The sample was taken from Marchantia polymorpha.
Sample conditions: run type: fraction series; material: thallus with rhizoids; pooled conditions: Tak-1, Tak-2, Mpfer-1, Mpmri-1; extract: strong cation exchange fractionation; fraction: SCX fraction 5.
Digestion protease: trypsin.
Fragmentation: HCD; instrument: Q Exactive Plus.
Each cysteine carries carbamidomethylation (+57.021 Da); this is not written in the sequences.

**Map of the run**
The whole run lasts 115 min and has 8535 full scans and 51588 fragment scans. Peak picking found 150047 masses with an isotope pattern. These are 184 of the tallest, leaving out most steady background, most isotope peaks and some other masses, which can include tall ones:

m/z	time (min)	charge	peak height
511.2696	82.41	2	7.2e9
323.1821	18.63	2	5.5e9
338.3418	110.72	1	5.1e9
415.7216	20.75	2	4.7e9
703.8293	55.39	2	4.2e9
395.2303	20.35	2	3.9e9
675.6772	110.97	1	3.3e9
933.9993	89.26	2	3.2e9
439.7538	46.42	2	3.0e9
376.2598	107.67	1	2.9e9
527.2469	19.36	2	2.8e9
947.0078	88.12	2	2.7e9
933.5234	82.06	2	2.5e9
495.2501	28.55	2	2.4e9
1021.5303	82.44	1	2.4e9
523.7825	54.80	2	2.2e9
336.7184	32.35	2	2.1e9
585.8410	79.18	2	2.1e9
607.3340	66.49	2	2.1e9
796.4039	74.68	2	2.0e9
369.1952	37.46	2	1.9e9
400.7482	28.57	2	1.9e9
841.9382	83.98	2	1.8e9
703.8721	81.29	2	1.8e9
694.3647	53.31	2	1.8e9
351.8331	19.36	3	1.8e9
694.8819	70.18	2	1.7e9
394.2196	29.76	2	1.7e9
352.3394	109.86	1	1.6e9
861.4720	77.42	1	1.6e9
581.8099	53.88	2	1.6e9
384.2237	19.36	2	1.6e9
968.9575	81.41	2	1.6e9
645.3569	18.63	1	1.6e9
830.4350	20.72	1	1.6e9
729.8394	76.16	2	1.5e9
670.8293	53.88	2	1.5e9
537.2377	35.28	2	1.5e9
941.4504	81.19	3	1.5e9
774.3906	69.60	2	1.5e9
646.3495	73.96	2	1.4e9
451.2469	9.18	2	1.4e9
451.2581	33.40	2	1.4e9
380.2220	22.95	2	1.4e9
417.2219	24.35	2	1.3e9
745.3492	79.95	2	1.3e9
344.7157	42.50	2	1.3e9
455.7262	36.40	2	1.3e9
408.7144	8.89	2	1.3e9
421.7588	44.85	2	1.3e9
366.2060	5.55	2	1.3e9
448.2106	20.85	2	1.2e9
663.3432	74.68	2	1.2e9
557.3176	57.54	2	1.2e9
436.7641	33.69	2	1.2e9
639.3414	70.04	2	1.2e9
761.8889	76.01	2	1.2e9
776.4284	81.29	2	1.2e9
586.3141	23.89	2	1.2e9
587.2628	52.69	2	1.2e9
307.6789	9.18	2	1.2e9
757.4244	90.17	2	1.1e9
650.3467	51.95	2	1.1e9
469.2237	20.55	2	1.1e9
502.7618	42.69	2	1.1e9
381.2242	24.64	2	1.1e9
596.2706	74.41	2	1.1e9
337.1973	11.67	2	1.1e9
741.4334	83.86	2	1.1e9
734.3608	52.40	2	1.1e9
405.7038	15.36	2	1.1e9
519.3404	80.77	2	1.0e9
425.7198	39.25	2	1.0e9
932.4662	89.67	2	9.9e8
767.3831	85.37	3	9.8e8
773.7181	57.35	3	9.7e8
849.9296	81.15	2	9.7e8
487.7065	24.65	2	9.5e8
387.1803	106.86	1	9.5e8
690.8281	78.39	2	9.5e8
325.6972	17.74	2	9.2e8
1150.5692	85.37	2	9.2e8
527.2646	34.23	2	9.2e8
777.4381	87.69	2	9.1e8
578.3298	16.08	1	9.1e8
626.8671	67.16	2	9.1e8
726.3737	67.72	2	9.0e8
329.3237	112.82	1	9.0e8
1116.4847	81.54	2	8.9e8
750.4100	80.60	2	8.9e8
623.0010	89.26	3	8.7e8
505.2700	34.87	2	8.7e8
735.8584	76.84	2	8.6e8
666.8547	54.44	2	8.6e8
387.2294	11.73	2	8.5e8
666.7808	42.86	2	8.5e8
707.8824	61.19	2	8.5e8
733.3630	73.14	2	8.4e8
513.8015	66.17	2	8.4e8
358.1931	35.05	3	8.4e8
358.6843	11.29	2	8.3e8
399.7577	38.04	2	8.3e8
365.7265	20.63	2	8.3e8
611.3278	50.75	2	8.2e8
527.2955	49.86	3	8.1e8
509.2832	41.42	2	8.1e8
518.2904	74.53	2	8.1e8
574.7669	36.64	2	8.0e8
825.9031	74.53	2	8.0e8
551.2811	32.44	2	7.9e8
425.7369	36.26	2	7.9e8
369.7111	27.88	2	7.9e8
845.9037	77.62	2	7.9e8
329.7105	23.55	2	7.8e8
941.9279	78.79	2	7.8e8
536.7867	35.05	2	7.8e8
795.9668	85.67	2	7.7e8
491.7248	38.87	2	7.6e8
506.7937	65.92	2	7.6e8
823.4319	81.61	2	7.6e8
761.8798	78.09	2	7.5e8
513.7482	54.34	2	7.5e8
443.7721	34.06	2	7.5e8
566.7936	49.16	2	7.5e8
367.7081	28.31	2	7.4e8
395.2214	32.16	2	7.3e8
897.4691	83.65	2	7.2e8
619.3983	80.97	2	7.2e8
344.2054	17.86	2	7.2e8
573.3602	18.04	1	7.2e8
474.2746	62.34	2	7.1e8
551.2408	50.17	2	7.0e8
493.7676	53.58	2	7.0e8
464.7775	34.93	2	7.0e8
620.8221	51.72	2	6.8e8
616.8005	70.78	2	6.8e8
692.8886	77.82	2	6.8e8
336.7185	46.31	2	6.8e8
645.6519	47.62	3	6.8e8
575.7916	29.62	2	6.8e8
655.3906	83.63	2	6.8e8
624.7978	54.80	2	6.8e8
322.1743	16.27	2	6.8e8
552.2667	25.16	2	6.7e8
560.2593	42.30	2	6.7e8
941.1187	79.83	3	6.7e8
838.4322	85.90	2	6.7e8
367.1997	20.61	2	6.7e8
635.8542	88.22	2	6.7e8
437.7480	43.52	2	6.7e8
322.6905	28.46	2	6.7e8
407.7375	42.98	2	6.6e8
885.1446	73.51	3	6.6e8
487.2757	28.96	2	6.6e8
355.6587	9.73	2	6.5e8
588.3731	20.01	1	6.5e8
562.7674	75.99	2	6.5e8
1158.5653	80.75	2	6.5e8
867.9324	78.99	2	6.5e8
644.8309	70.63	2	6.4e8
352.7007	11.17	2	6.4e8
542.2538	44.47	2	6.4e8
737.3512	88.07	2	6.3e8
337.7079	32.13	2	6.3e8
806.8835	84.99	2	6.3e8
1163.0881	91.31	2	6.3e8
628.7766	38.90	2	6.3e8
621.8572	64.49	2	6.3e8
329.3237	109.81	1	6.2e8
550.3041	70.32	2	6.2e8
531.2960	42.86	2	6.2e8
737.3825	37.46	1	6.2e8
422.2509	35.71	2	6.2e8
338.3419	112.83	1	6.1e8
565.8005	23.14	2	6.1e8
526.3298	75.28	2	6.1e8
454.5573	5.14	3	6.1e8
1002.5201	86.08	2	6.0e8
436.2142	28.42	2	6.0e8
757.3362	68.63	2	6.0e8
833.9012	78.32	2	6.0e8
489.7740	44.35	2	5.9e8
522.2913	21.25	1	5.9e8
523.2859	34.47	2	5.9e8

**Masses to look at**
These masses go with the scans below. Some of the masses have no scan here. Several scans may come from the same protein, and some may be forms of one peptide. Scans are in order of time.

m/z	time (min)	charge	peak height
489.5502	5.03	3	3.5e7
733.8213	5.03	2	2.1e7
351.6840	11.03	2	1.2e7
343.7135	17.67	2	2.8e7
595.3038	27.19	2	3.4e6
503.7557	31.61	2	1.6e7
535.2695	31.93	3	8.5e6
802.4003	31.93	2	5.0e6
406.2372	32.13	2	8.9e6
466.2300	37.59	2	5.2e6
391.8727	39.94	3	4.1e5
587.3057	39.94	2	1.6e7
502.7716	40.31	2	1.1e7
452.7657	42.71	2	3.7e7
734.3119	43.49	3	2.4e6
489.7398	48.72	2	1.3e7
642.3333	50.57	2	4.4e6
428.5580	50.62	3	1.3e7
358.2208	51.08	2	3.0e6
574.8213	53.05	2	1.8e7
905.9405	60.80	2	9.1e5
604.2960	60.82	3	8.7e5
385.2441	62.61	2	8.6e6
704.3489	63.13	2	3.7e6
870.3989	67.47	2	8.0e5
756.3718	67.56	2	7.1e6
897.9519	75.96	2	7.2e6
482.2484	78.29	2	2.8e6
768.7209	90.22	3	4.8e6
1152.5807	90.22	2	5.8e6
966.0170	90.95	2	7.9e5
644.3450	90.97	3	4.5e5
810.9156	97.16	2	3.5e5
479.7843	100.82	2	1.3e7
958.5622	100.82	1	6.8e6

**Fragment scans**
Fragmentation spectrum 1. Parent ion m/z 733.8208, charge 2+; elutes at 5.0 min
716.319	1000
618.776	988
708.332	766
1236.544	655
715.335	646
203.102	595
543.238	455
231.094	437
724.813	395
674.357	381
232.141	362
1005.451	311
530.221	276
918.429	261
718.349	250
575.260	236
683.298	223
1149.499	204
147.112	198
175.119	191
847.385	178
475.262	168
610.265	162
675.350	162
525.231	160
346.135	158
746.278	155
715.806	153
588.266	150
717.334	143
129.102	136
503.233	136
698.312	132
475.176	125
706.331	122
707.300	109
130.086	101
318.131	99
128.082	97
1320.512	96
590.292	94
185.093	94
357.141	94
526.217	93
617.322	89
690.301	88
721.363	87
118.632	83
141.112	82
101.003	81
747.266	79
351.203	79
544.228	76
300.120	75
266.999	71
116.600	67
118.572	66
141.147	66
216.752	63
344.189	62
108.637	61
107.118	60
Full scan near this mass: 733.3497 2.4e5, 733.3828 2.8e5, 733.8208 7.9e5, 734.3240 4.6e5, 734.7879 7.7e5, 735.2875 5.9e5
Candidate: TESGSSAEQDRGDK
How sure: high, 99%
From: 5'-3' exonuclease domain-containing protein (AXG93_773s1620, A0A176WC09)
Fragment assignments:
* 129.102 = y1-H2O
* 130.086 = y1-NH3
* 147.112 = y1
* 203.102 = a2
* 231.094 = b2
* 300.120 = b3-H2O
* 318.131 = b3
* 357.141 = b4-H2O
* 475.262 = y4
* 503.233 = y9 2+
* 575.260 = y11 2+
* 590.292 = y5
* 610.265 = y12-NH3 2+
* 618.776 = y12 2+
* 683.298 = y13 2+
* 718.349 = y6
* 724.813 = p-H2O 2+
* 847.385 = y7
* 918.429 = y8
* 1005.451 = y9
* 1149.499 = y11
* 1236.544 = y12
* 1320.512 = b13

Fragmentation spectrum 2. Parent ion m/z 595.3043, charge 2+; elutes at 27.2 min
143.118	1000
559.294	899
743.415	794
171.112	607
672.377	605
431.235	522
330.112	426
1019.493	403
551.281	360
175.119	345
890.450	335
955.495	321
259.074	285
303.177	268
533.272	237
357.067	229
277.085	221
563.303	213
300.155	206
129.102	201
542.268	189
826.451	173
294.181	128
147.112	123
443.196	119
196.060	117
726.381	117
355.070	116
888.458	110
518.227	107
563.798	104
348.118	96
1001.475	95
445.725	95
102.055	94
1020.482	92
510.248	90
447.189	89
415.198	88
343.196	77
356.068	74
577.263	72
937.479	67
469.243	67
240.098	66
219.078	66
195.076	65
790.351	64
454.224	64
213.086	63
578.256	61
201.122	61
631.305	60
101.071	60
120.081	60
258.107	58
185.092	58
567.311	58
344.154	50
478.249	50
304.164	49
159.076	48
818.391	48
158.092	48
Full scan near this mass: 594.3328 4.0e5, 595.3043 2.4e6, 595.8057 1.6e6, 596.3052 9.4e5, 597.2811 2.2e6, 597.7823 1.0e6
Candidate: AVEM[Oxidation]ALQQQR
How sure: high, 99%
From: Dynamin-related protein3 (DRP3, A0A1V1FSE1)
Fragment assignments:
* 101.071 = imm Q
* 102.055 = imm E
* 143.118 = a2
* 158.092 = y1-NH3
* 171.112 = b2
* 175.119 = y1
* 219.078 = int(M[Oxidation]A)
* 259.074 = int(EM[Oxidation]-H2O)
* 277.085 = int(EM[Oxidation])
* 300.155 = b3
* 303.177 = y2
* 431.235 = y3
* 445.725 = y7 2+
* 447.189 = b4
* 478.249 = y8-CH4SO 2+
* 510.248 = y8 2+
* 518.227 = b5
* 542.268 = y4-NH3
* 559.294 = y4
* 563.303 = p-CH4SO 2+
* 567.311 = b6-CH4SO
* 631.305 = b6
* 672.377 = y5
* 726.381 = y6-NH3
* 743.415 = y6
* 826.451 = y7-CH4SO
* 890.450 = y7
* 955.495 = y8-CH4SO
* 1001.475 = y8-H2O
* 1019.493 = y8

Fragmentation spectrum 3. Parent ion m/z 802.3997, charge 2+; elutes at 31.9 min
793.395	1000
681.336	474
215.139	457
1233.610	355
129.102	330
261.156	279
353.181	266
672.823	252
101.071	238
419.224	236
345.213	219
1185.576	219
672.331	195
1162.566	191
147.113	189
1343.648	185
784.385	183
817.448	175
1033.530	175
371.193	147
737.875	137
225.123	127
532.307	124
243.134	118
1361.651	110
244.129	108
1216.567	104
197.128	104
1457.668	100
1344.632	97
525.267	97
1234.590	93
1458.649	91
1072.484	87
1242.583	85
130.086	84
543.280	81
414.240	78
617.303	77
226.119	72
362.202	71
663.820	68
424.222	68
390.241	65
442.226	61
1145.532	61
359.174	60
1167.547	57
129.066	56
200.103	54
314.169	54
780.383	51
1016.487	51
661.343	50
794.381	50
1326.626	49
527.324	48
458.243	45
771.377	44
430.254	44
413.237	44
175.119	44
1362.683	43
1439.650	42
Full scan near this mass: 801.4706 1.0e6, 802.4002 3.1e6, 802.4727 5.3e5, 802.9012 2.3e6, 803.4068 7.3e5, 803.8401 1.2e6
Candidate: EIQAETDRELGTNK
How sure: high, 99%
From: Dynamin-related protein3 (DRP3, A0A1V1FSE1)
Fragment assignments:
* 101.071 = imm Q
* 129.102 = y1-H2O
* 130.086 = y1-NH3
* 147.113 = y1
* 200.103 = int(QA)
* 215.139 = a2
* 225.123 = b2-H2O
* 243.134 = b2
* 244.129 = y2-NH3
* 261.156 = y2
* 353.181 = b3-H2O
* 362.202 = y3
* 371.193 = b3
* 419.224 = y4
* 424.222 = b4-H2O
* 442.226 = b4
* 532.307 = y5
* 617.303 = y11 2+
* 661.343 = y6
* 663.820 = b12-NH3 2+
* 672.331 = b6
* 672.823 = y12-NH3 2+
* 681.336 = y12 2+
* 737.875 = y13 2+
* 793.395 = p-H2O 2+
* 817.448 = y7
* 1016.487 = y9-NH3
* 1033.530 = y9
* 1072.484 = b9
* 1145.532 = y10-NH3
* 1162.566 = y10
* 1167.547 = b10-H2O
* 1185.576 = b10
* 1216.567 = y11-NH3
* 1233.610 = y11
* 1242.583 = b11
* 1326.626 = b12-NH3
* 1343.648 = b12
* 1344.632 = y12-NH3
* 1361.651 = y12
* 1439.650 = b13-H2O
* 1457.668 = b13

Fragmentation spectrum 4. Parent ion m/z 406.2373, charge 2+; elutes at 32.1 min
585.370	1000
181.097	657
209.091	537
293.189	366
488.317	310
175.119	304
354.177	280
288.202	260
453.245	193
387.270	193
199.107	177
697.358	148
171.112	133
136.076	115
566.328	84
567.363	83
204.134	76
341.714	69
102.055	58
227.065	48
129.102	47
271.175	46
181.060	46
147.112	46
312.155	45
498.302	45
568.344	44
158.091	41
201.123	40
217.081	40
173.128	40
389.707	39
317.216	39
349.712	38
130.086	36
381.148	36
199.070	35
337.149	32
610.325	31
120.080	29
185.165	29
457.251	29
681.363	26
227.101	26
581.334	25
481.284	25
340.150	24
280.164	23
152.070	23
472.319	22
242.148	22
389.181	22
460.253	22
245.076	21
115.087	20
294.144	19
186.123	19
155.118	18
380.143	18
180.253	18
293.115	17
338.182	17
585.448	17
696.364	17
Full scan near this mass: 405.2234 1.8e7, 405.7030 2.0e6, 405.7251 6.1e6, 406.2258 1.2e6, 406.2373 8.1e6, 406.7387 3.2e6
Candidate: EPPTVLR
How sure: high, 98%
From: Dynamin-related protein3 (DRP3, A0A1V1FSE1)
Fragment assignments:
* 102.055 = a1
* 158.091 = y1-NH3
* 173.128 = int(TV-CO)
* 175.119 = y1
* 199.107 = a2
* 201.123 = int(TV)
* 209.091 = b2-H2O
* 227.101 = b2
* 271.175 = y2-NH3
* 288.202 = y2
* 293.189 = y5 2+
* 341.714 = y6 2+
* 387.270 = y3
* 488.317 = y4
* 567.363 = y5-H2O
* 568.344 = y5-NH3
* 585.370 = y5

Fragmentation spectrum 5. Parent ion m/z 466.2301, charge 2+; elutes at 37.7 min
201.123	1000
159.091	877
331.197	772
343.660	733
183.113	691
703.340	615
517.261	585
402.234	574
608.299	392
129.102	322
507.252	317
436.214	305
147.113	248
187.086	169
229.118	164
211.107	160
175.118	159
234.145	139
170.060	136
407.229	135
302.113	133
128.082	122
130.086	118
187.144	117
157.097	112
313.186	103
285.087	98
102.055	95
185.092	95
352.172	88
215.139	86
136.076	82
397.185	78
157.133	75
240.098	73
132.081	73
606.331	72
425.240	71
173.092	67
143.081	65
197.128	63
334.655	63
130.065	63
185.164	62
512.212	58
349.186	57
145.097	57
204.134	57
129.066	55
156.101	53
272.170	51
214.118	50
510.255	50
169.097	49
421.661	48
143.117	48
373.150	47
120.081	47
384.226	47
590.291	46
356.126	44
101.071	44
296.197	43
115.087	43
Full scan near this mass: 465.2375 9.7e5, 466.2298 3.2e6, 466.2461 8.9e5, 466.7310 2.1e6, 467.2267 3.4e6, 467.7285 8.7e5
Candidate: EVWDAPSK
How sure: high, 99%
From: Uncharacterized protein (AXG93_412s1270, A0A176VMU1)
Fragment assignments:
* 102.055 = a1
* 129.102 = y1-H2O
* 130.086 = y1-NH3
* 147.113 = y1
* 157.097 = int(PS-CO)
* 159.091 = imm W
* 169.097 = int(AP)
* 185.092 = int(PS)
* 201.123 = a2
* 211.107 = b2-H2O
* 229.118 = b2
* 234.145 = y2
* 302.113 = int(WD)
* 313.186 = y3-H2O
* 331.197 = y3
* 343.660 = y6-NH3 2+
* 352.172 = y6 2+
* 373.150 = int(WDA)
* 384.226 = y4-H2O
* 397.185 = b3-H2O
* 402.234 = y4
* 512.212 = b4-H2O
* 517.261 = y5
* 703.340 = y6

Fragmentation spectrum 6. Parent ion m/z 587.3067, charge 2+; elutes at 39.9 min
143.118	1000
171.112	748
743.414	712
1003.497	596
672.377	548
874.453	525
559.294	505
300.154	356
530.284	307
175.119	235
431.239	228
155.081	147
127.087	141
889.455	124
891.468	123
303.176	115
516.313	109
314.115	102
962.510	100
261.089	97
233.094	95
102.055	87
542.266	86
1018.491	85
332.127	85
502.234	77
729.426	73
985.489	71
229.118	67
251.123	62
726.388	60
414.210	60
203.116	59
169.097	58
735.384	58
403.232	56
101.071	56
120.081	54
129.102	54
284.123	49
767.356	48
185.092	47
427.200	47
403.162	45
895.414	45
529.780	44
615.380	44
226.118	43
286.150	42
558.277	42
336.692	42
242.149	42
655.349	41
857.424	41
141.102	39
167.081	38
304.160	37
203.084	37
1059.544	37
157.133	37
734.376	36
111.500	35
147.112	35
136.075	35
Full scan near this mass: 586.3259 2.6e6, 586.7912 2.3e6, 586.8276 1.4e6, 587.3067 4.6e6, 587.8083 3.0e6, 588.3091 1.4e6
Compared with scan 2, the neutral mass is about 16.00 Da lighter. Shared peaks include scan 2's b2, b3, y1, y2, y3, y4, y5 and y6. Shifted by that mass: that scan's b5 to 502.234, y7 to 874.453, y8 to 1003.497.
Candidate: AVEMALQQQR
How sure: high, 99%
From: Dynamin-related protein3 (DRP3, A0A1V1FSE1)
Fragment assignments:
* 101.071 = imm Q
* 102.055 = imm E
* 143.118 = a2
* 171.112 = b2
* 175.119 = y1
* 203.084 = int(MA)
* 229.118 = int(VE)
* 233.094 = int(EM-CO)
* 242.149 = int(LQ)
* 261.089 = int(EM)
* 286.150 = y2-NH3
* 300.154 = b3
* 303.176 = y2
* 314.115 = int(EMA-H2O)
* 332.127 = int(EMA)
* 336.692 = y5 2+
* 414.210 = y3-NH3
* 431.239 = y3
* 502.234 = b5
* 542.266 = y4-NH3
* 559.294 = y4
* 655.349 = y5-NH3
* 672.377 = y5
* 726.388 = y6-NH3
* 743.414 = y6
* 857.424 = y7-NH3
* 874.453 = y7
* 985.489 = y8-H2O
* 1003.497 = y8
Probably mixed in: GPECNVIVER (2+, m/z 586.79): b2 155.081, b3 284.123, y2 304.160, y3 403.232, y4 516.313, y5 615.380, y6 729.426, y7 889.455, y8 1018.491

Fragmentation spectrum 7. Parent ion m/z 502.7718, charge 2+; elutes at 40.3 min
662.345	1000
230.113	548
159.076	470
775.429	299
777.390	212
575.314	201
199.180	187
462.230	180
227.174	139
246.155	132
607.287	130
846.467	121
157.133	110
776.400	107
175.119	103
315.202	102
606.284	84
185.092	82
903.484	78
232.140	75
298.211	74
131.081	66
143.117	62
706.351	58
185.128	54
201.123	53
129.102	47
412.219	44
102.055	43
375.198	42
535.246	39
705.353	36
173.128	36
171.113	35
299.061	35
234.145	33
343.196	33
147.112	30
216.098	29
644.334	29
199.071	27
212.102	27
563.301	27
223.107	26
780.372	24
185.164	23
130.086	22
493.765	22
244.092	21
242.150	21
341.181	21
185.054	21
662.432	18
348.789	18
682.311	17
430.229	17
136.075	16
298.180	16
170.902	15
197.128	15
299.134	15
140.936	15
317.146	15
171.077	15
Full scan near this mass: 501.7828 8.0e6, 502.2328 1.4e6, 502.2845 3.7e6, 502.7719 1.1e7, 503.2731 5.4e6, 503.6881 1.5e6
Candidate: TGAISLSEAR
How sure: high, 99%
From: Uncharacterized protein (AXG93_412s1270, A0A176VMU1)
Fragment assignments:
* 102.055 = imm E
* 131.081 = a2
* 157.133 = int(AI-CO)
* 159.076 = b2
* 173.128 = int(IS-CO)
* 175.119 = y1
* 185.128 = int(AI)
* 201.123 = int(IS)
* 212.102 = b3-H2O
* 230.113 = b3
* 242.150 = int(GAI)
* 246.155 = y2
* 315.202 = a4
* 343.196 = b4
* 375.198 = y3
* 412.219 = b5-H2O
* 430.229 = b5
* 462.230 = y4
* 493.765 = p-H2O 2+
* 575.314 = y5
* 644.334 = y6-H2O
* 662.345 = y6
* 775.429 = y7
* 846.467 = y8
* 903.484 = y9

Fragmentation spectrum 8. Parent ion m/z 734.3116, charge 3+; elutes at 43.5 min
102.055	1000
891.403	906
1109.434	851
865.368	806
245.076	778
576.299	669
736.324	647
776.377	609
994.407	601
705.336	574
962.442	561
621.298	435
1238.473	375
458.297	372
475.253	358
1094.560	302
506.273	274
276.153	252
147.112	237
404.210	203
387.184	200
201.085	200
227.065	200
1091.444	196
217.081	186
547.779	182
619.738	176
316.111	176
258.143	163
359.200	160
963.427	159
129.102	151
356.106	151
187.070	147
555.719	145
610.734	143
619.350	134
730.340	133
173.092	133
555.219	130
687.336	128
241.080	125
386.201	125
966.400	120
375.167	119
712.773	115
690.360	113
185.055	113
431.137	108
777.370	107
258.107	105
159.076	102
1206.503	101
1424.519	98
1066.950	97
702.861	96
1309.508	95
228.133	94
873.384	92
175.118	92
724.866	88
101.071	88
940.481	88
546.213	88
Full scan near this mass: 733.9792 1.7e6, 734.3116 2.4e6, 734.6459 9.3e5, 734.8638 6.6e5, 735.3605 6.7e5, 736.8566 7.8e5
Candidate: RTTFDDEEDEADAETAQEK at M+1
How sure: high, 99%
From: Uncharacterized protein (AXG93_4225s1200, A0A176WRR8)
Fragment assignments:
* 101.071 = imm Q
* 102.055 = imm E
* 129.102 = y1-H2O
* 147.112 = y1
* 159.076 = int(AD-CO)
* 173.092 = int(TA)
* 187.070 = int(AD)
* 201.085 = int(EA)
* 217.081 = int(DE-CO)
* 227.065 = int(DE-H2O)
* 245.076 = int(DE)
* 258.107 = int(QE)
* 258.143 = y2-H2O
* 276.153 = y2
* 316.111 = int(DEA)
* 359.200 = b3
* 386.201 = y3-H2O
* 387.184 = y3-NH3
* 404.210 = y3
* 431.137 = int(DEAD)
* 475.253 = y4
* 506.273 = b4
* 546.213 = b9-H2O 2+
* 555.219 = b9 2+
* 555.719 = b9 2+ isotope
* 576.299 = y5
* 610.734 = b10-H2O 2+
* 619.738 = b10 2+
* 621.298 = b5
* 687.336 = y6-H2O
* 705.336 = y6
* 712.773 = b12 2+
* 736.324 = b6
* 776.377 = y7
* 865.368 = b7
* 873.384 = y8-H2O
* 891.403 = y8
* 962.442 = y9
* 994.407 = b8
* 1109.434 = b9
* 1206.503 = y11
* 1238.473 = b10
* 1309.508 = b11
* 1424.519 = b12

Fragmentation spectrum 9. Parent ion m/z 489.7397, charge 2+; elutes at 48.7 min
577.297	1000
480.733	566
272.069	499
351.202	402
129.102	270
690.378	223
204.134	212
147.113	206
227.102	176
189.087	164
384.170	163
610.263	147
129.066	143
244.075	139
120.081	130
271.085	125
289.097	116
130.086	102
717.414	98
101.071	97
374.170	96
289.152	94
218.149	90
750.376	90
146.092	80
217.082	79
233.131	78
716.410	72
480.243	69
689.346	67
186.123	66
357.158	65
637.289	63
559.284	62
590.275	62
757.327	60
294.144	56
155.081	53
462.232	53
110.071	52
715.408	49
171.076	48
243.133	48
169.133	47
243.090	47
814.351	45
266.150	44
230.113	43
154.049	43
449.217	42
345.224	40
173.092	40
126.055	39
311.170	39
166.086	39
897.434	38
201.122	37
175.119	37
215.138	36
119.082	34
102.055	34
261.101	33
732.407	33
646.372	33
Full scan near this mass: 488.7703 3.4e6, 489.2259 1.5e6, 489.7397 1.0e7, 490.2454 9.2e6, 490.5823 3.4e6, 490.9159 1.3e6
Candidate: QCIPEFGK
How sure: high, 99%
From: 5'-3' exonuclease domain-containing protein (AXG93_773s1620, A0A176WC09)
Fragment assignments:
* 101.071 = a1
* 102.055 = imm E
* 120.081 = imm F
* 129.102 = y1-H2O
* 130.086 = y1-NH3
* 147.113 = y1
* 186.123 = y2-H2O
* 204.134 = y2
* 227.102 = int(PE)
* 261.101 = a2
* 271.085 = b2-H2O
* 272.069 = b2-NH3
* 289.097 = b2
* 289.152 = y5 2+
* 351.202 = y3
* 374.170 = int(PEF)
* 384.170 = b3-H2O
* 462.232 = y4-H2O
* 480.243 = y4
* 480.733 = p-H2O 2+
* 559.284 = y5-H2O
* 577.297 = y5
* 610.263 = b5-H2O
* 690.378 = y6
* 757.327 = b6-H2O
* 814.351 = b7-H2O

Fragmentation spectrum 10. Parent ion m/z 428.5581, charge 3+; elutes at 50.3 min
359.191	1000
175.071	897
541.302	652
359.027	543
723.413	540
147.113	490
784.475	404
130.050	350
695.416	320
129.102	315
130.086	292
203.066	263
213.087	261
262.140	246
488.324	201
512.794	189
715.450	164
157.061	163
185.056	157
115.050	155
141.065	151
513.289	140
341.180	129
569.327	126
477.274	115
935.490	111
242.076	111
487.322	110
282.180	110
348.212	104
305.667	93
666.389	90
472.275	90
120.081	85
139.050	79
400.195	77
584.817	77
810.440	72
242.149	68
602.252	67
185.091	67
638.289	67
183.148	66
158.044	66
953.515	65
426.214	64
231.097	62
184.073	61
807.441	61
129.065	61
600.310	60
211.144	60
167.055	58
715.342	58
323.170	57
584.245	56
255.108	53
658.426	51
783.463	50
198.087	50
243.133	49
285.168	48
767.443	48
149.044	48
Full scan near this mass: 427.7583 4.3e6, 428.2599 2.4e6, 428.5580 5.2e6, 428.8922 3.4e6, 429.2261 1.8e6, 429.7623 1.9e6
Candidate: DSGADRLPLPDK
How sure: high, 99%
From: Dynamin-related protein3 (DRP3, A0A1V1FSE1)
Fragment assignments:
* 129.065 = int(GA)
* 129.102 = y1-H2O
* 130.086 = y1-NH3
* 147.113 = y1
* 175.071 = a2
* 183.148 = int(LP-CO)
* 185.056 = b2-H2O
* 185.091 = int(PD-CO)
* 203.066 = b2
* 211.144 = int(LP)
* 213.087 = int(PD)
* 242.076 = b3-H2O
* 262.140 = y2
* 285.168 = y5 2+
* 341.180 = y3-H2O
* 359.191 = y3
* 400.195 = int(GADR)
* 472.275 = y4
* 477.274 = y8 2+
* 512.794 = y9 2+
* 541.302 = y10 2+
* 569.327 = y5
* 584.245 = b6-H2O
* 584.817 = y11 2+
* 602.252 = b6
* 715.342 = b7

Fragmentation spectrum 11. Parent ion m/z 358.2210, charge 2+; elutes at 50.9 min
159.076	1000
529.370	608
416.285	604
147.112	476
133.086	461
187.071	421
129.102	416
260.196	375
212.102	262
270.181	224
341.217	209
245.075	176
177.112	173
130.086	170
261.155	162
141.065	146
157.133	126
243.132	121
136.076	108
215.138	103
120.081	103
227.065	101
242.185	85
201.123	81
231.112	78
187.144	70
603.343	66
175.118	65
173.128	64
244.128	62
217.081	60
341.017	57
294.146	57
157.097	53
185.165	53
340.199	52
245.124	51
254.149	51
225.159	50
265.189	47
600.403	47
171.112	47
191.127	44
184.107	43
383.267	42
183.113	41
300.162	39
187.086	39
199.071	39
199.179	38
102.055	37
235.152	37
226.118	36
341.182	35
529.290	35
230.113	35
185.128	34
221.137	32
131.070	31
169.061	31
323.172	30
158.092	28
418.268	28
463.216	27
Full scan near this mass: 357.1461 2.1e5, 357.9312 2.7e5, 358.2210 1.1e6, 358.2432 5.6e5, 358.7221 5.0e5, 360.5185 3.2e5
Candidate: DALGVLK
How sure: medium, 80%
From: Uncharacterized protein (AXG93_412s1270, A0A176VMU1), if the peptide is right
Fragment assignments:
* 129.102 = y1-H2O
* 130.086 = y1-NH3
* 147.112 = y1
* 157.097 = int(GV)
* 157.133 = int(AL-CO)
* 159.076 = a2
* 169.061 = b2-H2O
* 171.112 = int(LG)
* 185.128 = int(AL)
* 187.071 = b2
* 242.185 = y2-H2O
* 260.196 = y2
* 265.189 = y5 2+
* 270.181 = int(LGV)
* 341.217 = int(ALGV)
* 383.267 = int(LGVL)
* 416.285 = y4
* 529.370 = y5
* 600.403 = y6

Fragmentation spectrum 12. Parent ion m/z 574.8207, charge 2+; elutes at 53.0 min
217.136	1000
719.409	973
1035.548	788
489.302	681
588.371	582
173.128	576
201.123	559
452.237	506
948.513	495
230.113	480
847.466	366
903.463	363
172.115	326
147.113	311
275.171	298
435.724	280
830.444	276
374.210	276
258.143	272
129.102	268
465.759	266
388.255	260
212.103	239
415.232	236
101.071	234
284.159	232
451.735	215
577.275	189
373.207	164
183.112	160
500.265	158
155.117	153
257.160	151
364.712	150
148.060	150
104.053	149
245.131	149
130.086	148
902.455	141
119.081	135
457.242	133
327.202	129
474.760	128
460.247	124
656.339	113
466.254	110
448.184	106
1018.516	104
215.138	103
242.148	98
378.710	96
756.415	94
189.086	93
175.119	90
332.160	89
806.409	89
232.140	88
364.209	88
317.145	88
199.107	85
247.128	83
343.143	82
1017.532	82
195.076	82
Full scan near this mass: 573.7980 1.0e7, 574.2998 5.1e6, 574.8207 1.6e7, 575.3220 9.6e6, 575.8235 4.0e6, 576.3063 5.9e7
Candidate: ISTQMVTLQK
How sure: high, 99%
From: Dynamin-related protein3 (DRP3, A0A1V1FSE1)
Fragment assignments:
* 101.071 = imm Q
* 104.053 = imm M
* 129.102 = y1-H2O
* 130.086 = y1-NH3
* 147.113 = y1
* 173.128 = a2
* 183.112 = b2-H2O
* 189.086 = int(ST)
* 201.123 = b2
* 212.103 = int(TQ-H2O)
* 215.138 = int(TL)
* 230.113 = int(TQ)
* 242.148 = int(LQ)
* 257.160 = y2-H2O
* 258.143 = y2-NH3
* 275.171 = y2
* 284.159 = b3-H2O
* 317.145 = int(STQ)
* 332.160 = int(MVT)
* 388.255 = y3
* 415.232 = y7-H2O 2+
* 448.184 = int(STQM)
* 465.759 = y8-H2O 2+
* 466.254 = y8-NH3 2+
* 474.760 = y8 2+
* 489.302 = y4
* 588.371 = y5
* 719.409 = y6
* 830.444 = y7-NH3
* 847.466 = y7
* 948.513 = y8
* 1017.532 = y9-H2O
* 1018.516 = y9-NH3
* 1035.548 = y9

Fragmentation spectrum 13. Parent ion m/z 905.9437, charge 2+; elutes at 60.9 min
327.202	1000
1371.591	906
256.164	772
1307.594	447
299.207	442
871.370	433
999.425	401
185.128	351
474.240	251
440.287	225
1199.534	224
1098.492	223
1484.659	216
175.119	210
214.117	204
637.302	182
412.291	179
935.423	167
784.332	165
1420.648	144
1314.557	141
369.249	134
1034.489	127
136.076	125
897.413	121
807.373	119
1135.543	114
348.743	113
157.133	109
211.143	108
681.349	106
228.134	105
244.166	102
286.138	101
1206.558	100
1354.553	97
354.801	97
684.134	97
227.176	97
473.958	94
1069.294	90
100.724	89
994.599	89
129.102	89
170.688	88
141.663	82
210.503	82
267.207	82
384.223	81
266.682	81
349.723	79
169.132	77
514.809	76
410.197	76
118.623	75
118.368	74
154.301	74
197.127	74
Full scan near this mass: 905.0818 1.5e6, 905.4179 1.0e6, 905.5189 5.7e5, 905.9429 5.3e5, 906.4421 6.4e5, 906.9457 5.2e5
Candidate: LAAAIGDTVQSM[Oxidation]YGNGAR
How sure: high, 99%
From: Uncharacterized protein (AXG93_412s1270, A0A176VMU1)
Fragment assignments:
* 136.076 = imm Y
* 157.133 = a2
* 175.119 = y1
* 185.128 = b2
* 214.117 = int(AAA)
* 228.134 = int(VQ)
* 256.164 = b3
* 286.138 = int(IGD)
* 299.207 = a4
* 327.202 = b4
* 412.291 = a5
* 440.287 = b5
* 474.240 = y5
* 637.302 = y6
* 784.332 = y7
* 807.373 = y8-CH4SO
* 871.370 = y8
* 897.413 = p-NH3 2+
* 935.423 = y9-CH4SO
* 999.425 = y9
* 1098.492 = y10
* 1135.543 = y11-CH4SO
* 1199.534 = y11
* 1307.594 = y13-CH4SO
* 1314.557 = y12
* 1354.553 = y13-NH3
* 1371.591 = y13
* 1484.659 = y14

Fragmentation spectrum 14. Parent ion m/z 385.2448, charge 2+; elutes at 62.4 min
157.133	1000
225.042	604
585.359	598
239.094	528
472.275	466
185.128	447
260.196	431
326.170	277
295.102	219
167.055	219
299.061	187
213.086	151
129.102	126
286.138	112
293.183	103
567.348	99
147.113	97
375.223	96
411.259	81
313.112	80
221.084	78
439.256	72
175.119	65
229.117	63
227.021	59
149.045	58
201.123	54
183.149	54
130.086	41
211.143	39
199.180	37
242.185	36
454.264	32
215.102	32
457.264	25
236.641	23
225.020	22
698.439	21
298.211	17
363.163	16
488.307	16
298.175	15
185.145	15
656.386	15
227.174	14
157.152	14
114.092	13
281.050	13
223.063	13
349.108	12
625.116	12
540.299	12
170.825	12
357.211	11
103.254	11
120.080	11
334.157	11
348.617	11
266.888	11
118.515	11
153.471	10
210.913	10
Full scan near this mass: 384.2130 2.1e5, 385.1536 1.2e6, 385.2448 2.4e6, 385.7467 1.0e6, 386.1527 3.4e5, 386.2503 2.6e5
Candidate: AILPDLK
How sure: high, 99%
From: Dynamin-related protein3 (DRP3, A0A1V1FSE1)
Fragment assignments:
* 129.102 = y1-H2O
* 130.086 = y1-NH3
* 147.113 = y1
* 157.133 = a2
* 183.149 = int(LP-CO)
* 185.128 = b2
* 199.180 = int(IL-CO)
* 201.123 = int(DL-CO)
* 211.143 = int(LP)
* 213.086 = int(PD)
* 227.174 = int(IL)
* 229.117 = int(DL)
* 236.641 = y4 2+
* 242.185 = y2-H2O
* 260.196 = y2
* 293.183 = y5 2+
* 298.211 = b3
* 326.170 = int(LPD)
* 357.211 = y3-H2O
* 375.223 = y3
* 439.256 = int(ILPD)
* 454.264 = y4-H2O
* 472.275 = y4
* 567.348 = y5-H2O
* 585.359 = y5
* 698.439 = y6

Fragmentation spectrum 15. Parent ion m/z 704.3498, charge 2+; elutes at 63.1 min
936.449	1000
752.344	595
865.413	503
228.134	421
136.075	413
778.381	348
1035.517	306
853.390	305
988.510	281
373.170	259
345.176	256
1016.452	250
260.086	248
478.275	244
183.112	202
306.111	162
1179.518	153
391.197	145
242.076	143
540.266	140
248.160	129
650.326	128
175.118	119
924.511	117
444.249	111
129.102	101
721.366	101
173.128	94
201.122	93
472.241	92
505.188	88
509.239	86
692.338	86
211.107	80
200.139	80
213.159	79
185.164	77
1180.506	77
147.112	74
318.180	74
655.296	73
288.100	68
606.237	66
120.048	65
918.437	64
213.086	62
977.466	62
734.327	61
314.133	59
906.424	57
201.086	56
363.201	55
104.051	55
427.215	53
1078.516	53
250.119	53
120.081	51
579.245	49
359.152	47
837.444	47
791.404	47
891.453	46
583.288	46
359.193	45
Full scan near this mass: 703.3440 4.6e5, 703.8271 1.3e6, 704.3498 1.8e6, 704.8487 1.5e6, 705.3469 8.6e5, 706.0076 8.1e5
Candidate: GSDLVASGAGDGFVR
How sure: high, 99%
From: Uncharacterized protein (AXG93_4225s1200, A0A176WRR8)
Fragment assignments:
* 120.081 = imm F
* 175.118 = y1
* 242.076 = b3-H2O
* 260.086 = b3
* 345.176 = a4
* 373.170 = b4
* 472.241 = b5
* 478.275 = y4
* 650.326 = y6
* 721.366 = y7
* 778.381 = y8
* 865.413 = y9
* 918.437 = y10-H2O
* 936.449 = y10
* 1035.517 = y11
Probably mixed in: LNYYTPDYETK (2+, m/z 703.83): y1 147.112, b2 228.134, y2 248.160, b3 391.197, y4 540.266, y6 752.344, y7 853.390, y8 1016.452, y9 1179.518

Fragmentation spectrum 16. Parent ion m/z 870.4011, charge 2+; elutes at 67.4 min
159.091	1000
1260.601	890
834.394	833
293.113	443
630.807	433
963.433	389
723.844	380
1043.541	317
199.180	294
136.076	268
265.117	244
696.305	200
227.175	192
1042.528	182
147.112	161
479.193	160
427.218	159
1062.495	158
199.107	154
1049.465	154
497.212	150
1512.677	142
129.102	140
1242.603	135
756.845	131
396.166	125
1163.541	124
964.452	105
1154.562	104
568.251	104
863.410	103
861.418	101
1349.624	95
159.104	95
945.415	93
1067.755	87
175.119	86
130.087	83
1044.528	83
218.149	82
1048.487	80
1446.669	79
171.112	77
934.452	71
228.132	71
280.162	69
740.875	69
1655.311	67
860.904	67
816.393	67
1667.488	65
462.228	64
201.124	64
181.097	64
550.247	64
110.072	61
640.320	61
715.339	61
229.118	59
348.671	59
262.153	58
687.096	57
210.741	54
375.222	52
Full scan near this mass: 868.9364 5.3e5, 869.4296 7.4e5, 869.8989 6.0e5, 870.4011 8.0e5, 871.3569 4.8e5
Candidate: YEWPTVEPSTSGSGGGK at M+1
How sure: high, 99%
From: Uncharacterized protein (AXG93_4225s1200, A0A176WRR8)
Fragment assignments:
* 129.102 = y1-H2O
* 130.087 = y1-NH3
* 136.076 = imm Y
* 147.112 = y1
* 159.091 = imm W
* 171.112 = int(PT-CO)
* 181.097 = int(PT-H2O)
* 199.107 = int(PT)
* 201.124 = int(TV)
* 229.118 = int(VE)
* 265.117 = a2
* 293.113 = b2
* 427.218 = int(PTVE)
* 462.228 = y6
* 479.193 = b3
* 630.807 = y14 2+
* 715.339 = y15-NH3 2+
* 723.844 = y15 2+
* 816.393 = y10-H2O
* 834.394 = y10
* 860.904 = p-H2O 2+
* 945.415 = y11-H2O
* 963.433 = y11
* 1062.495 = y12
* 1163.541 = y13
* 1242.603 = y14-H2O
* 1260.601 = y14
* 1446.669 = y15

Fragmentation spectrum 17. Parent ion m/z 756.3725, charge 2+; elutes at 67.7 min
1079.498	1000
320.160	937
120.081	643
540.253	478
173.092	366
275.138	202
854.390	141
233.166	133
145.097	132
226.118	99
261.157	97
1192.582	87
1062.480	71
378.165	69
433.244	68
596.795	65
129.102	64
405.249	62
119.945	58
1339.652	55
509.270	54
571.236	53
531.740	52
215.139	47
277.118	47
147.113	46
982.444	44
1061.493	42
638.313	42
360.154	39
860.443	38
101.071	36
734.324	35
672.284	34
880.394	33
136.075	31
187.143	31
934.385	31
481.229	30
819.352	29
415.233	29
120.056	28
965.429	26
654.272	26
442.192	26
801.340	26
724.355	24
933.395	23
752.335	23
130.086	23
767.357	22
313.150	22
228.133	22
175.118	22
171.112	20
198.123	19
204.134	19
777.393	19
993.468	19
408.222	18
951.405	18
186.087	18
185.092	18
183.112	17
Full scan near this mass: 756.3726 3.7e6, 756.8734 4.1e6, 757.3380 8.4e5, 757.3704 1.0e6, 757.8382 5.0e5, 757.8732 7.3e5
Candidate: TAFLPQSEETFNK
How sure: high, 99%
From: Uncharacterized protein (AXG93_412s1270, A0A176VMU1)
Fragment assignments:
* 101.071 = imm Q
* 120.081 = imm F
* 129.102 = y1-H2O
* 130.086 = y1-NH3
* 145.097 = a2
* 147.113 = y1
* 173.092 = b2
* 198.123 = int(PQ-CO)
* 226.118 = int(PQ)
* 261.157 = y2
* 313.150 = int(PQS)
* 320.160 = b3
* 360.154 = int(ETF-H2O)
* 378.165 = int(ETF)
* 405.249 = a4
* 408.222 = y3
* 415.233 = b4-H2O
* 433.244 = b4
* 442.192 = int(PQSE)
* 509.270 = y4
* 531.740 = y9-NH3 2+
* 540.253 = y9 2+
* 571.236 = int(PQSEE)
* 596.795 = y10 2+
* 638.313 = y5
* 672.284 = int(PQSEET)
* 767.357 = y6
* 854.390 = y7
* 982.444 = y8
* 1061.493 = y9-H2O
* 1062.480 = y9-NH3
* 1079.498 = y9
* 1192.582 = y10
* 1339.652 = y11

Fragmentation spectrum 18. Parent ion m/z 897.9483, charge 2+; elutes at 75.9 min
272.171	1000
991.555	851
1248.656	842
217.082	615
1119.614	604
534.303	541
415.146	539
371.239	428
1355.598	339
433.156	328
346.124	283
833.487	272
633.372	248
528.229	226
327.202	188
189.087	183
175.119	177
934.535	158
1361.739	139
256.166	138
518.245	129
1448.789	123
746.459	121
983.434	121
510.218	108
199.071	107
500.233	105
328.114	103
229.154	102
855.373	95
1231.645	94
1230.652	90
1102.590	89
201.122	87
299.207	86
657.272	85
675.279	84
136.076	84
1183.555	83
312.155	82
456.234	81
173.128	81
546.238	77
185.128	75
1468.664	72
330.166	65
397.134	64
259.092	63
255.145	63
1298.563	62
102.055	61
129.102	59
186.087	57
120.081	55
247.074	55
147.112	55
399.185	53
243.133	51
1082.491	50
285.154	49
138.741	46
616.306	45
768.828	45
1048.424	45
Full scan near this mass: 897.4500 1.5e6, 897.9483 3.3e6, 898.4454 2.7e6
Candidate: SEESIEQGTSLVYVPR at M+1
How sure: fairly high, 90%
Fragment assignments:
* 102.055 = imm E
* 136.076 = imm Y
* 173.128 = int(SI-CO)
* 175.119 = y1
* 186.087 = int(QG)
* 189.087 = a2
* 199.071 = b2-H2O
* 201.122 = int(SI)
* 217.082 = b2
* 243.133 = int(IE)
* 255.145 = y2-NH3
* 259.092 = int(EE)
* 272.171 = y2
* 312.155 = int(ESI-H2O)
* 328.114 = b3-H2O
* 330.166 = int(ESI)
* 346.124 = b3
* 371.239 = y3
* 415.146 = b4-H2O
* 433.156 = b4
* 518.245 = a5
* 528.229 = b5-H2O
* 534.303 = y4
* 546.238 = b5
* 633.372 = y5
* 657.272 = b6-H2O
* 675.279 = b6
* 746.459 = y6
* 833.487 = y7
* 934.535 = y8
* 991.555 = y9
* 1102.590 = y10-NH3
* 1119.614 = y10
* 1230.652 = y11-H2O
* 1231.645 = y11-H2O isotope
* 1248.656 = y11
* 1361.739 = y12

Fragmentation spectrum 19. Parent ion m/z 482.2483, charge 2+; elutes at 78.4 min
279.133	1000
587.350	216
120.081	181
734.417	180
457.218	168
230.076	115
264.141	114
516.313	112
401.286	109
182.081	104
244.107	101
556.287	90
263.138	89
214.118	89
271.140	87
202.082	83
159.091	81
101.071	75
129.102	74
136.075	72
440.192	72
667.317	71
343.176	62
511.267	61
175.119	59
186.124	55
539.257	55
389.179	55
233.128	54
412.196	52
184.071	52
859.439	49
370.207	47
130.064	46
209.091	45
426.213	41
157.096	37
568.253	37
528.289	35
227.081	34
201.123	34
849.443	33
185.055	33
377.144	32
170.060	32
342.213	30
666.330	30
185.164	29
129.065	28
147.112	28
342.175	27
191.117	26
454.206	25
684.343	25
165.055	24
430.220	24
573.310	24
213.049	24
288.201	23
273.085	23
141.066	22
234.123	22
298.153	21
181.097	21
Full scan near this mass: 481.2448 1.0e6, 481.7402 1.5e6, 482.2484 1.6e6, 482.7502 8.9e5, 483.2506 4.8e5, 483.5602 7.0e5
Candidate: NDFADLLR
How sure: high, 99%
From: Uncharacterized protein (AXG93_412s1270, A0A176VMU1)
Fragment assignments:
* 120.081 = imm F
* 175.119 = y1
* 202.082 = a2
* 213.049 = b2-NH3
* 230.076 = b2
* 288.201 = y2
* 377.144 = b3
* 401.286 = y3
* 516.313 = y4
* 587.350 = y5
* 734.417 = y6
* 849.443 = y7

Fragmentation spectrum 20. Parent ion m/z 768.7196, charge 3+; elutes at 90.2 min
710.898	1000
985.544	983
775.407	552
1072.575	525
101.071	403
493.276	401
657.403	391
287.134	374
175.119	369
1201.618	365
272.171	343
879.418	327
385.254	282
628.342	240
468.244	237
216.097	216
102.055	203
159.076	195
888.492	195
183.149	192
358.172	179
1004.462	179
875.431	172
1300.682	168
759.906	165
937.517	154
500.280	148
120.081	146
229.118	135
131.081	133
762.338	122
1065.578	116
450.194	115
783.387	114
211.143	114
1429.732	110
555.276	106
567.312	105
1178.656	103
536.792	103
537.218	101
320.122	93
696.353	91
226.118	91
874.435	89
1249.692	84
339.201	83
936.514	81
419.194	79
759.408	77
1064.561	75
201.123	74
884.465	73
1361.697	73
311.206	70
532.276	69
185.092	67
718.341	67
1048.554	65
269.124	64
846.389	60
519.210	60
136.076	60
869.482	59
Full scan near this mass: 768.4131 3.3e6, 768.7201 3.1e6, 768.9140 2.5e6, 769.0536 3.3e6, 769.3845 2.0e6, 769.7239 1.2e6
Candidate: SAQYSPAGLEVESPIFQDLPR
How sure: high, 99%
From: 5'-3' exonuclease domain-containing protein (AXG93_773s1620, A0A176WC09)
Fragment assignments:
* 101.071 = imm Q
* 102.055 = imm E
* 120.081 = imm F
* 131.081 = a2
* 136.076 = imm Y
* 159.076 = b2
* 175.119 = y1
* 183.149 = int(PI-CO)
* 185.092 = int(SP)
* 201.123 = int(EV-CO)
* 211.143 = int(PI)
* 226.118 = int(PAG)
* 229.118 = int(EV)
* 269.124 = b3-H2O
* 272.171 = y2
* 287.134 = b3
* 339.201 = int(PAGL)
* 385.254 = y3
* 419.194 = int(YSPA)
* 450.194 = b4
* 468.244 = int(PAGLE)
* 493.276 = y8 2+
* 500.280 = y4
* 536.792 = y9 2+
* 567.312 = int(PAGLEV)
* 628.342 = y5
* 762.338 = b8
* 775.407 = y6
* 875.431 = b9
* 884.465 = y16 2+
* 888.492 = y7
* 985.544 = y8
* 1004.462 = b10
* 1072.575 = y9
* 1201.618 = y10
* 1300.682 = y11
* 1429.732 = y12

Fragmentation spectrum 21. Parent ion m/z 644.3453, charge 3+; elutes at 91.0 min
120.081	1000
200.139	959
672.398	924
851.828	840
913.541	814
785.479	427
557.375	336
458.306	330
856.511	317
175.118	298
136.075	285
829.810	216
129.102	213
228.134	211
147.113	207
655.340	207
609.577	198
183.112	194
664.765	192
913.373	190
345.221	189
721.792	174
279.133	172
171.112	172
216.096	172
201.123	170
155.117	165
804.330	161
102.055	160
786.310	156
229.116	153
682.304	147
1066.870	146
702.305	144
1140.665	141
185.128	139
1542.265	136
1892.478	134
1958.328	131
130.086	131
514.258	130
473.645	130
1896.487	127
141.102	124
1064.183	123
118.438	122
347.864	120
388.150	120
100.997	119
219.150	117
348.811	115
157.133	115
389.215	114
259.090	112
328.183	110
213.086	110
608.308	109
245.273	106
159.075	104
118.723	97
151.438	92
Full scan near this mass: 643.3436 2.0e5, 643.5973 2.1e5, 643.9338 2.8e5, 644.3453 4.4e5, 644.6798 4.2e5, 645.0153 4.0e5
Candidate: EEFVNTANLGAIDVLAVR
How sure: high, 99%
From: 5'-3' exonuclease domain-containing protein (AXG93_773s1620, A0A176WC09)
Fragment assignments:
* 102.055 = a1
* 120.081 = imm F
* 175.118 = y1
* 259.090 = b2
* 328.183 = y6-NH3 2+
* 345.221 = y3
* 388.150 = b3-H2O
* 458.306 = y4
* 557.375 = y5
* 672.398 = y6
* 702.305 = b6-H2O
* 785.479 = y7
* 856.511 = y8
* 913.541 = y9
* 1140.665 = y11

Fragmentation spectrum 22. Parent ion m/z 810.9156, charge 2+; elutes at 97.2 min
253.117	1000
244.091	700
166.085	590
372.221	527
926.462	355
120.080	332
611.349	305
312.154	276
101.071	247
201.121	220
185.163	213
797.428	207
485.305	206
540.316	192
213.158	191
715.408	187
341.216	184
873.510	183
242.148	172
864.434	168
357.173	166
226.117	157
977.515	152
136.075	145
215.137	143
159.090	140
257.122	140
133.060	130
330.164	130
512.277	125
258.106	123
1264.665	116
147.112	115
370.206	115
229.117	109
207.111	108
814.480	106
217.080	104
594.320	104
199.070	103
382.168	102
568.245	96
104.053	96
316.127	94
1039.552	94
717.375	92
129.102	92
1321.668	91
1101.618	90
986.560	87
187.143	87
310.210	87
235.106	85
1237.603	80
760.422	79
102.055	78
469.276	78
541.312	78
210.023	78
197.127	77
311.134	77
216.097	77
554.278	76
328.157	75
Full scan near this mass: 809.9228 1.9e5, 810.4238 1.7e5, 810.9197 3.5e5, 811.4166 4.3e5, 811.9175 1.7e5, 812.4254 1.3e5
Candidate: VLQQAAWELDTLSF
How sure: high, 99%
From: Dynamin-related protein3 (DRP3, A0A1V1FSE1)
Fragment assignments:
* 101.071 = imm Q
* 102.055 = imm E
* 120.080 = imm F
* 159.090 = imm W
* 166.085 = y1
* 185.163 = a2
* 213.158 = b2
* 235.106 = y2-H2O
* 253.117 = y2
* 312.154 = int(LDT-H2O)
* 328.157 = int(QQA)
* 330.164 = int(LDT)
* 341.216 = b3
* 370.206 = int(LQQ)
* 469.276 = b4
* 540.316 = b5
* 594.320 = b6-NH3
* 611.349 = b6
* 797.428 = b7
* 926.462 = b8
* 1039.552 = b9
* 1237.603 = b11-H2O
Probably mixed in: DQIYDIFQLLPQK (2+, m/z 810.94): y1 147.112, b2 244.091, b3 357.173, y3 372.221, y4 485.305, y7 873.510, y9 1101.618

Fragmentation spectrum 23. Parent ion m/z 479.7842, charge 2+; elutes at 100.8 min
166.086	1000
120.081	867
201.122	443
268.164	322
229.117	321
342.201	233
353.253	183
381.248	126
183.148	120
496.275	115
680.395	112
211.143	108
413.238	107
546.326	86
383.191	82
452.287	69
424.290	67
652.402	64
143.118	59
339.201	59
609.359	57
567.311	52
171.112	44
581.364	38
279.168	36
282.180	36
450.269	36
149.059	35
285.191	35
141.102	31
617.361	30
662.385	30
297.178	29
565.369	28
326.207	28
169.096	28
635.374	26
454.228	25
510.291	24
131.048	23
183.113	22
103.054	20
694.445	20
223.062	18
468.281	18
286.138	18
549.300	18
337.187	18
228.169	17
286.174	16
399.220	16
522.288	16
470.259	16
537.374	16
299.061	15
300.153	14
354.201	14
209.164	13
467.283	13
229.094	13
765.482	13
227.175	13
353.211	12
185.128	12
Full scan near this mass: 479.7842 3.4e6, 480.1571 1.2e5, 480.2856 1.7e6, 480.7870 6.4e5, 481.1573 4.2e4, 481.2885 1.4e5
Candidate: DLLAPLGIF
How sure: high, 98%
From: 5'-3' exonuclease domain-containing protein (AXG93_773s1620, A0A176WC09)
Fragment assignments:
* 120.081 = imm F
* 141.102 = int(AP-CO)
* 143.118 = int(LG-CO)
* 166.086 = y1
* 169.096 = int(AP)
* 171.112 = int(LG)
* 183.148 = int(PL-CO)
* 185.128 = int(LA)
* 201.122 = a2
* 211.143 = int(PL)
* 227.175 = int(LL)
* 229.117 = b2
* 268.164 = int(PLG)
* 279.168 = y2
* 282.180 = int(LAP)
* 339.201 = int(APLG)
* 342.201 = b3
* 381.248 = int(PLGI)
* 413.238 = b4
* 510.291 = b5
* 546.326 = y5
* 617.361 = y6
* 652.402 = a7
* 662.385 = b7-H2O
* 680.395 = b7

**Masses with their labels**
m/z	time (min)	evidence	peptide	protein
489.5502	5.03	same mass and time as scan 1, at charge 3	TESGSSAEQDRGDK	5'-3' exonuclease domain-containing protein (A0A176WC09)
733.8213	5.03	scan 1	TESGSSAEQDRGDK	5'-3' exonuclease domain-containing protein (A0A176WC09)
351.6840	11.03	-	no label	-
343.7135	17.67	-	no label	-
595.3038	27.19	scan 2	AVEM[Oxidation]ALQQQR	DRP3
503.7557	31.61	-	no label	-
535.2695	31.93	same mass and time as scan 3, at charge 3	EIQAETDRELGTNK	DRP3
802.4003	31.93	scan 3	EIQAETDRELGTNK	DRP3
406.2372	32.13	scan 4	EPPTVLR	DRP3
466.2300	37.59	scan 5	EVWDAPSK	Uncharacterized protein (A0A176VMU1)
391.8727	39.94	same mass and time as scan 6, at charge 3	AVEMALQQQR	DRP3
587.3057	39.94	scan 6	AVEMALQQQR	DRP3
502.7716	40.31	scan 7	TGAISLSEAR	Uncharacterized protein (A0A176VMU1)
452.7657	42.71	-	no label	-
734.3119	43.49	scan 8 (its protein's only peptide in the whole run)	RTTFDDEEDEADAETAQEK at M+1	Uncharacterized protein (A0A176WRR8) (rests on one peptide)
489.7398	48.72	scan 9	QCIPEFGK	5'-3' exonuclease domain-containing protein (A0A176WC09)
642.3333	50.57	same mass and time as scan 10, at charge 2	DSGADRLPLPDK	DRP3
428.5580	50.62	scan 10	DSGADRLPLPDK	DRP3
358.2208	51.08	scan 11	DALGVLK (uncertain)	Uncharacterized protein (A0A176VMU1), if the peptide is right
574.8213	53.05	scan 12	ISTQMVTLQK	DRP3
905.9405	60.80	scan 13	LAAAIGDTVQSM[Oxidation]YGNGAR	Uncharacterized protein (A0A176VMU1)
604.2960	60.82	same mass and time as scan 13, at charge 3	LAAAIGDTVQSM[Oxidation]YGNGAR	Uncharacterized protein (A0A176VMU1)
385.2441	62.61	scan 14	AILPDLK	DRP3
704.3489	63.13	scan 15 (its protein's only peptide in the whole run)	GSDLVASGAGDGFVR	Uncharacterized protein (A0A176WRR8) (rests on one peptide)
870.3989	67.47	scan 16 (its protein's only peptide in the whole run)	YEWPTVEPSTSGSGGGK at M+1	Uncharacterized protein (A0A176WRR8) (rests on one peptide)
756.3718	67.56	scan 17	TAFLPQSEETFNK	Uncharacterized protein (A0A176VMU1)
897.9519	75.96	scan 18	SEESIEQGTSLVYVPR at M+1	-
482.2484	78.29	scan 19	NDFADLLR	Uncharacterized protein (A0A176VMU1)
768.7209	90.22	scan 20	SAQYSPAGLEVESPIFQDLPR	5'-3' exonuclease domain-containing protein (A0A176WC09)
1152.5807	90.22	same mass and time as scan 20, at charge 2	SAQYSPAGLEVESPIFQDLPR	5'-3' exonuclease domain-containing protein (A0A176WC09)
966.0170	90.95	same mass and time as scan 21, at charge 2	EEFVNTANLGAIDVLAVR	5'-3' exonuclease domain-containing protein (A0A176WC09)
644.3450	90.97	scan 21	EEFVNTANLGAIDVLAVR	5'-3' exonuclease domain-containing protein (A0A176WC09)
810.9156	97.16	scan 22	VLQQAAWELDTLSF	DRP3
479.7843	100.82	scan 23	DLLAPLGIF	5'-3' exonuclease domain-containing protein (A0A176WC09)
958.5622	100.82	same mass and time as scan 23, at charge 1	DLLAPLGIF	5'-3' exonuclease domain-containing protein (A0A176WC09)

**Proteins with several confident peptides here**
- Scans 1, 9, 20, 21 and 23: 5 peptides of 5'-3' exonuclease domain-containing protein (AXG93_773s1620, A0A176WC09). These scans cover residues 517-530, 654-674, 860-877, 950-957 and 1069-1077 of its 1081 residues.
- Scans 2, 3, 4, 6, 10, 12, 14 and 22: 7 peptides of Dynamin-related protein3 (DRP3, A0A1V1FSE1). These scans cover residues 140-153, 331-337, 340-349, 539-548, 567-578, 667-673 and 761-774 of its 774 residues.
- Scans 5, 7, 13, 17 and 19: 5 peptides of Uncharacterized protein (AXG93_412s1270, A0A176VMU1). These scans cover residues 196-208, 219-236, 243-260 and 335-342 of its 450 residues. Scan 11 may belong here too.
- Scans 8, 15 and 16: 3 peptides of Uncharacterized protein (AXG93_4225s1200, A0A176WRR8). These scans cover residues 64-82, 200-216 and 448-462 of its 528 residues.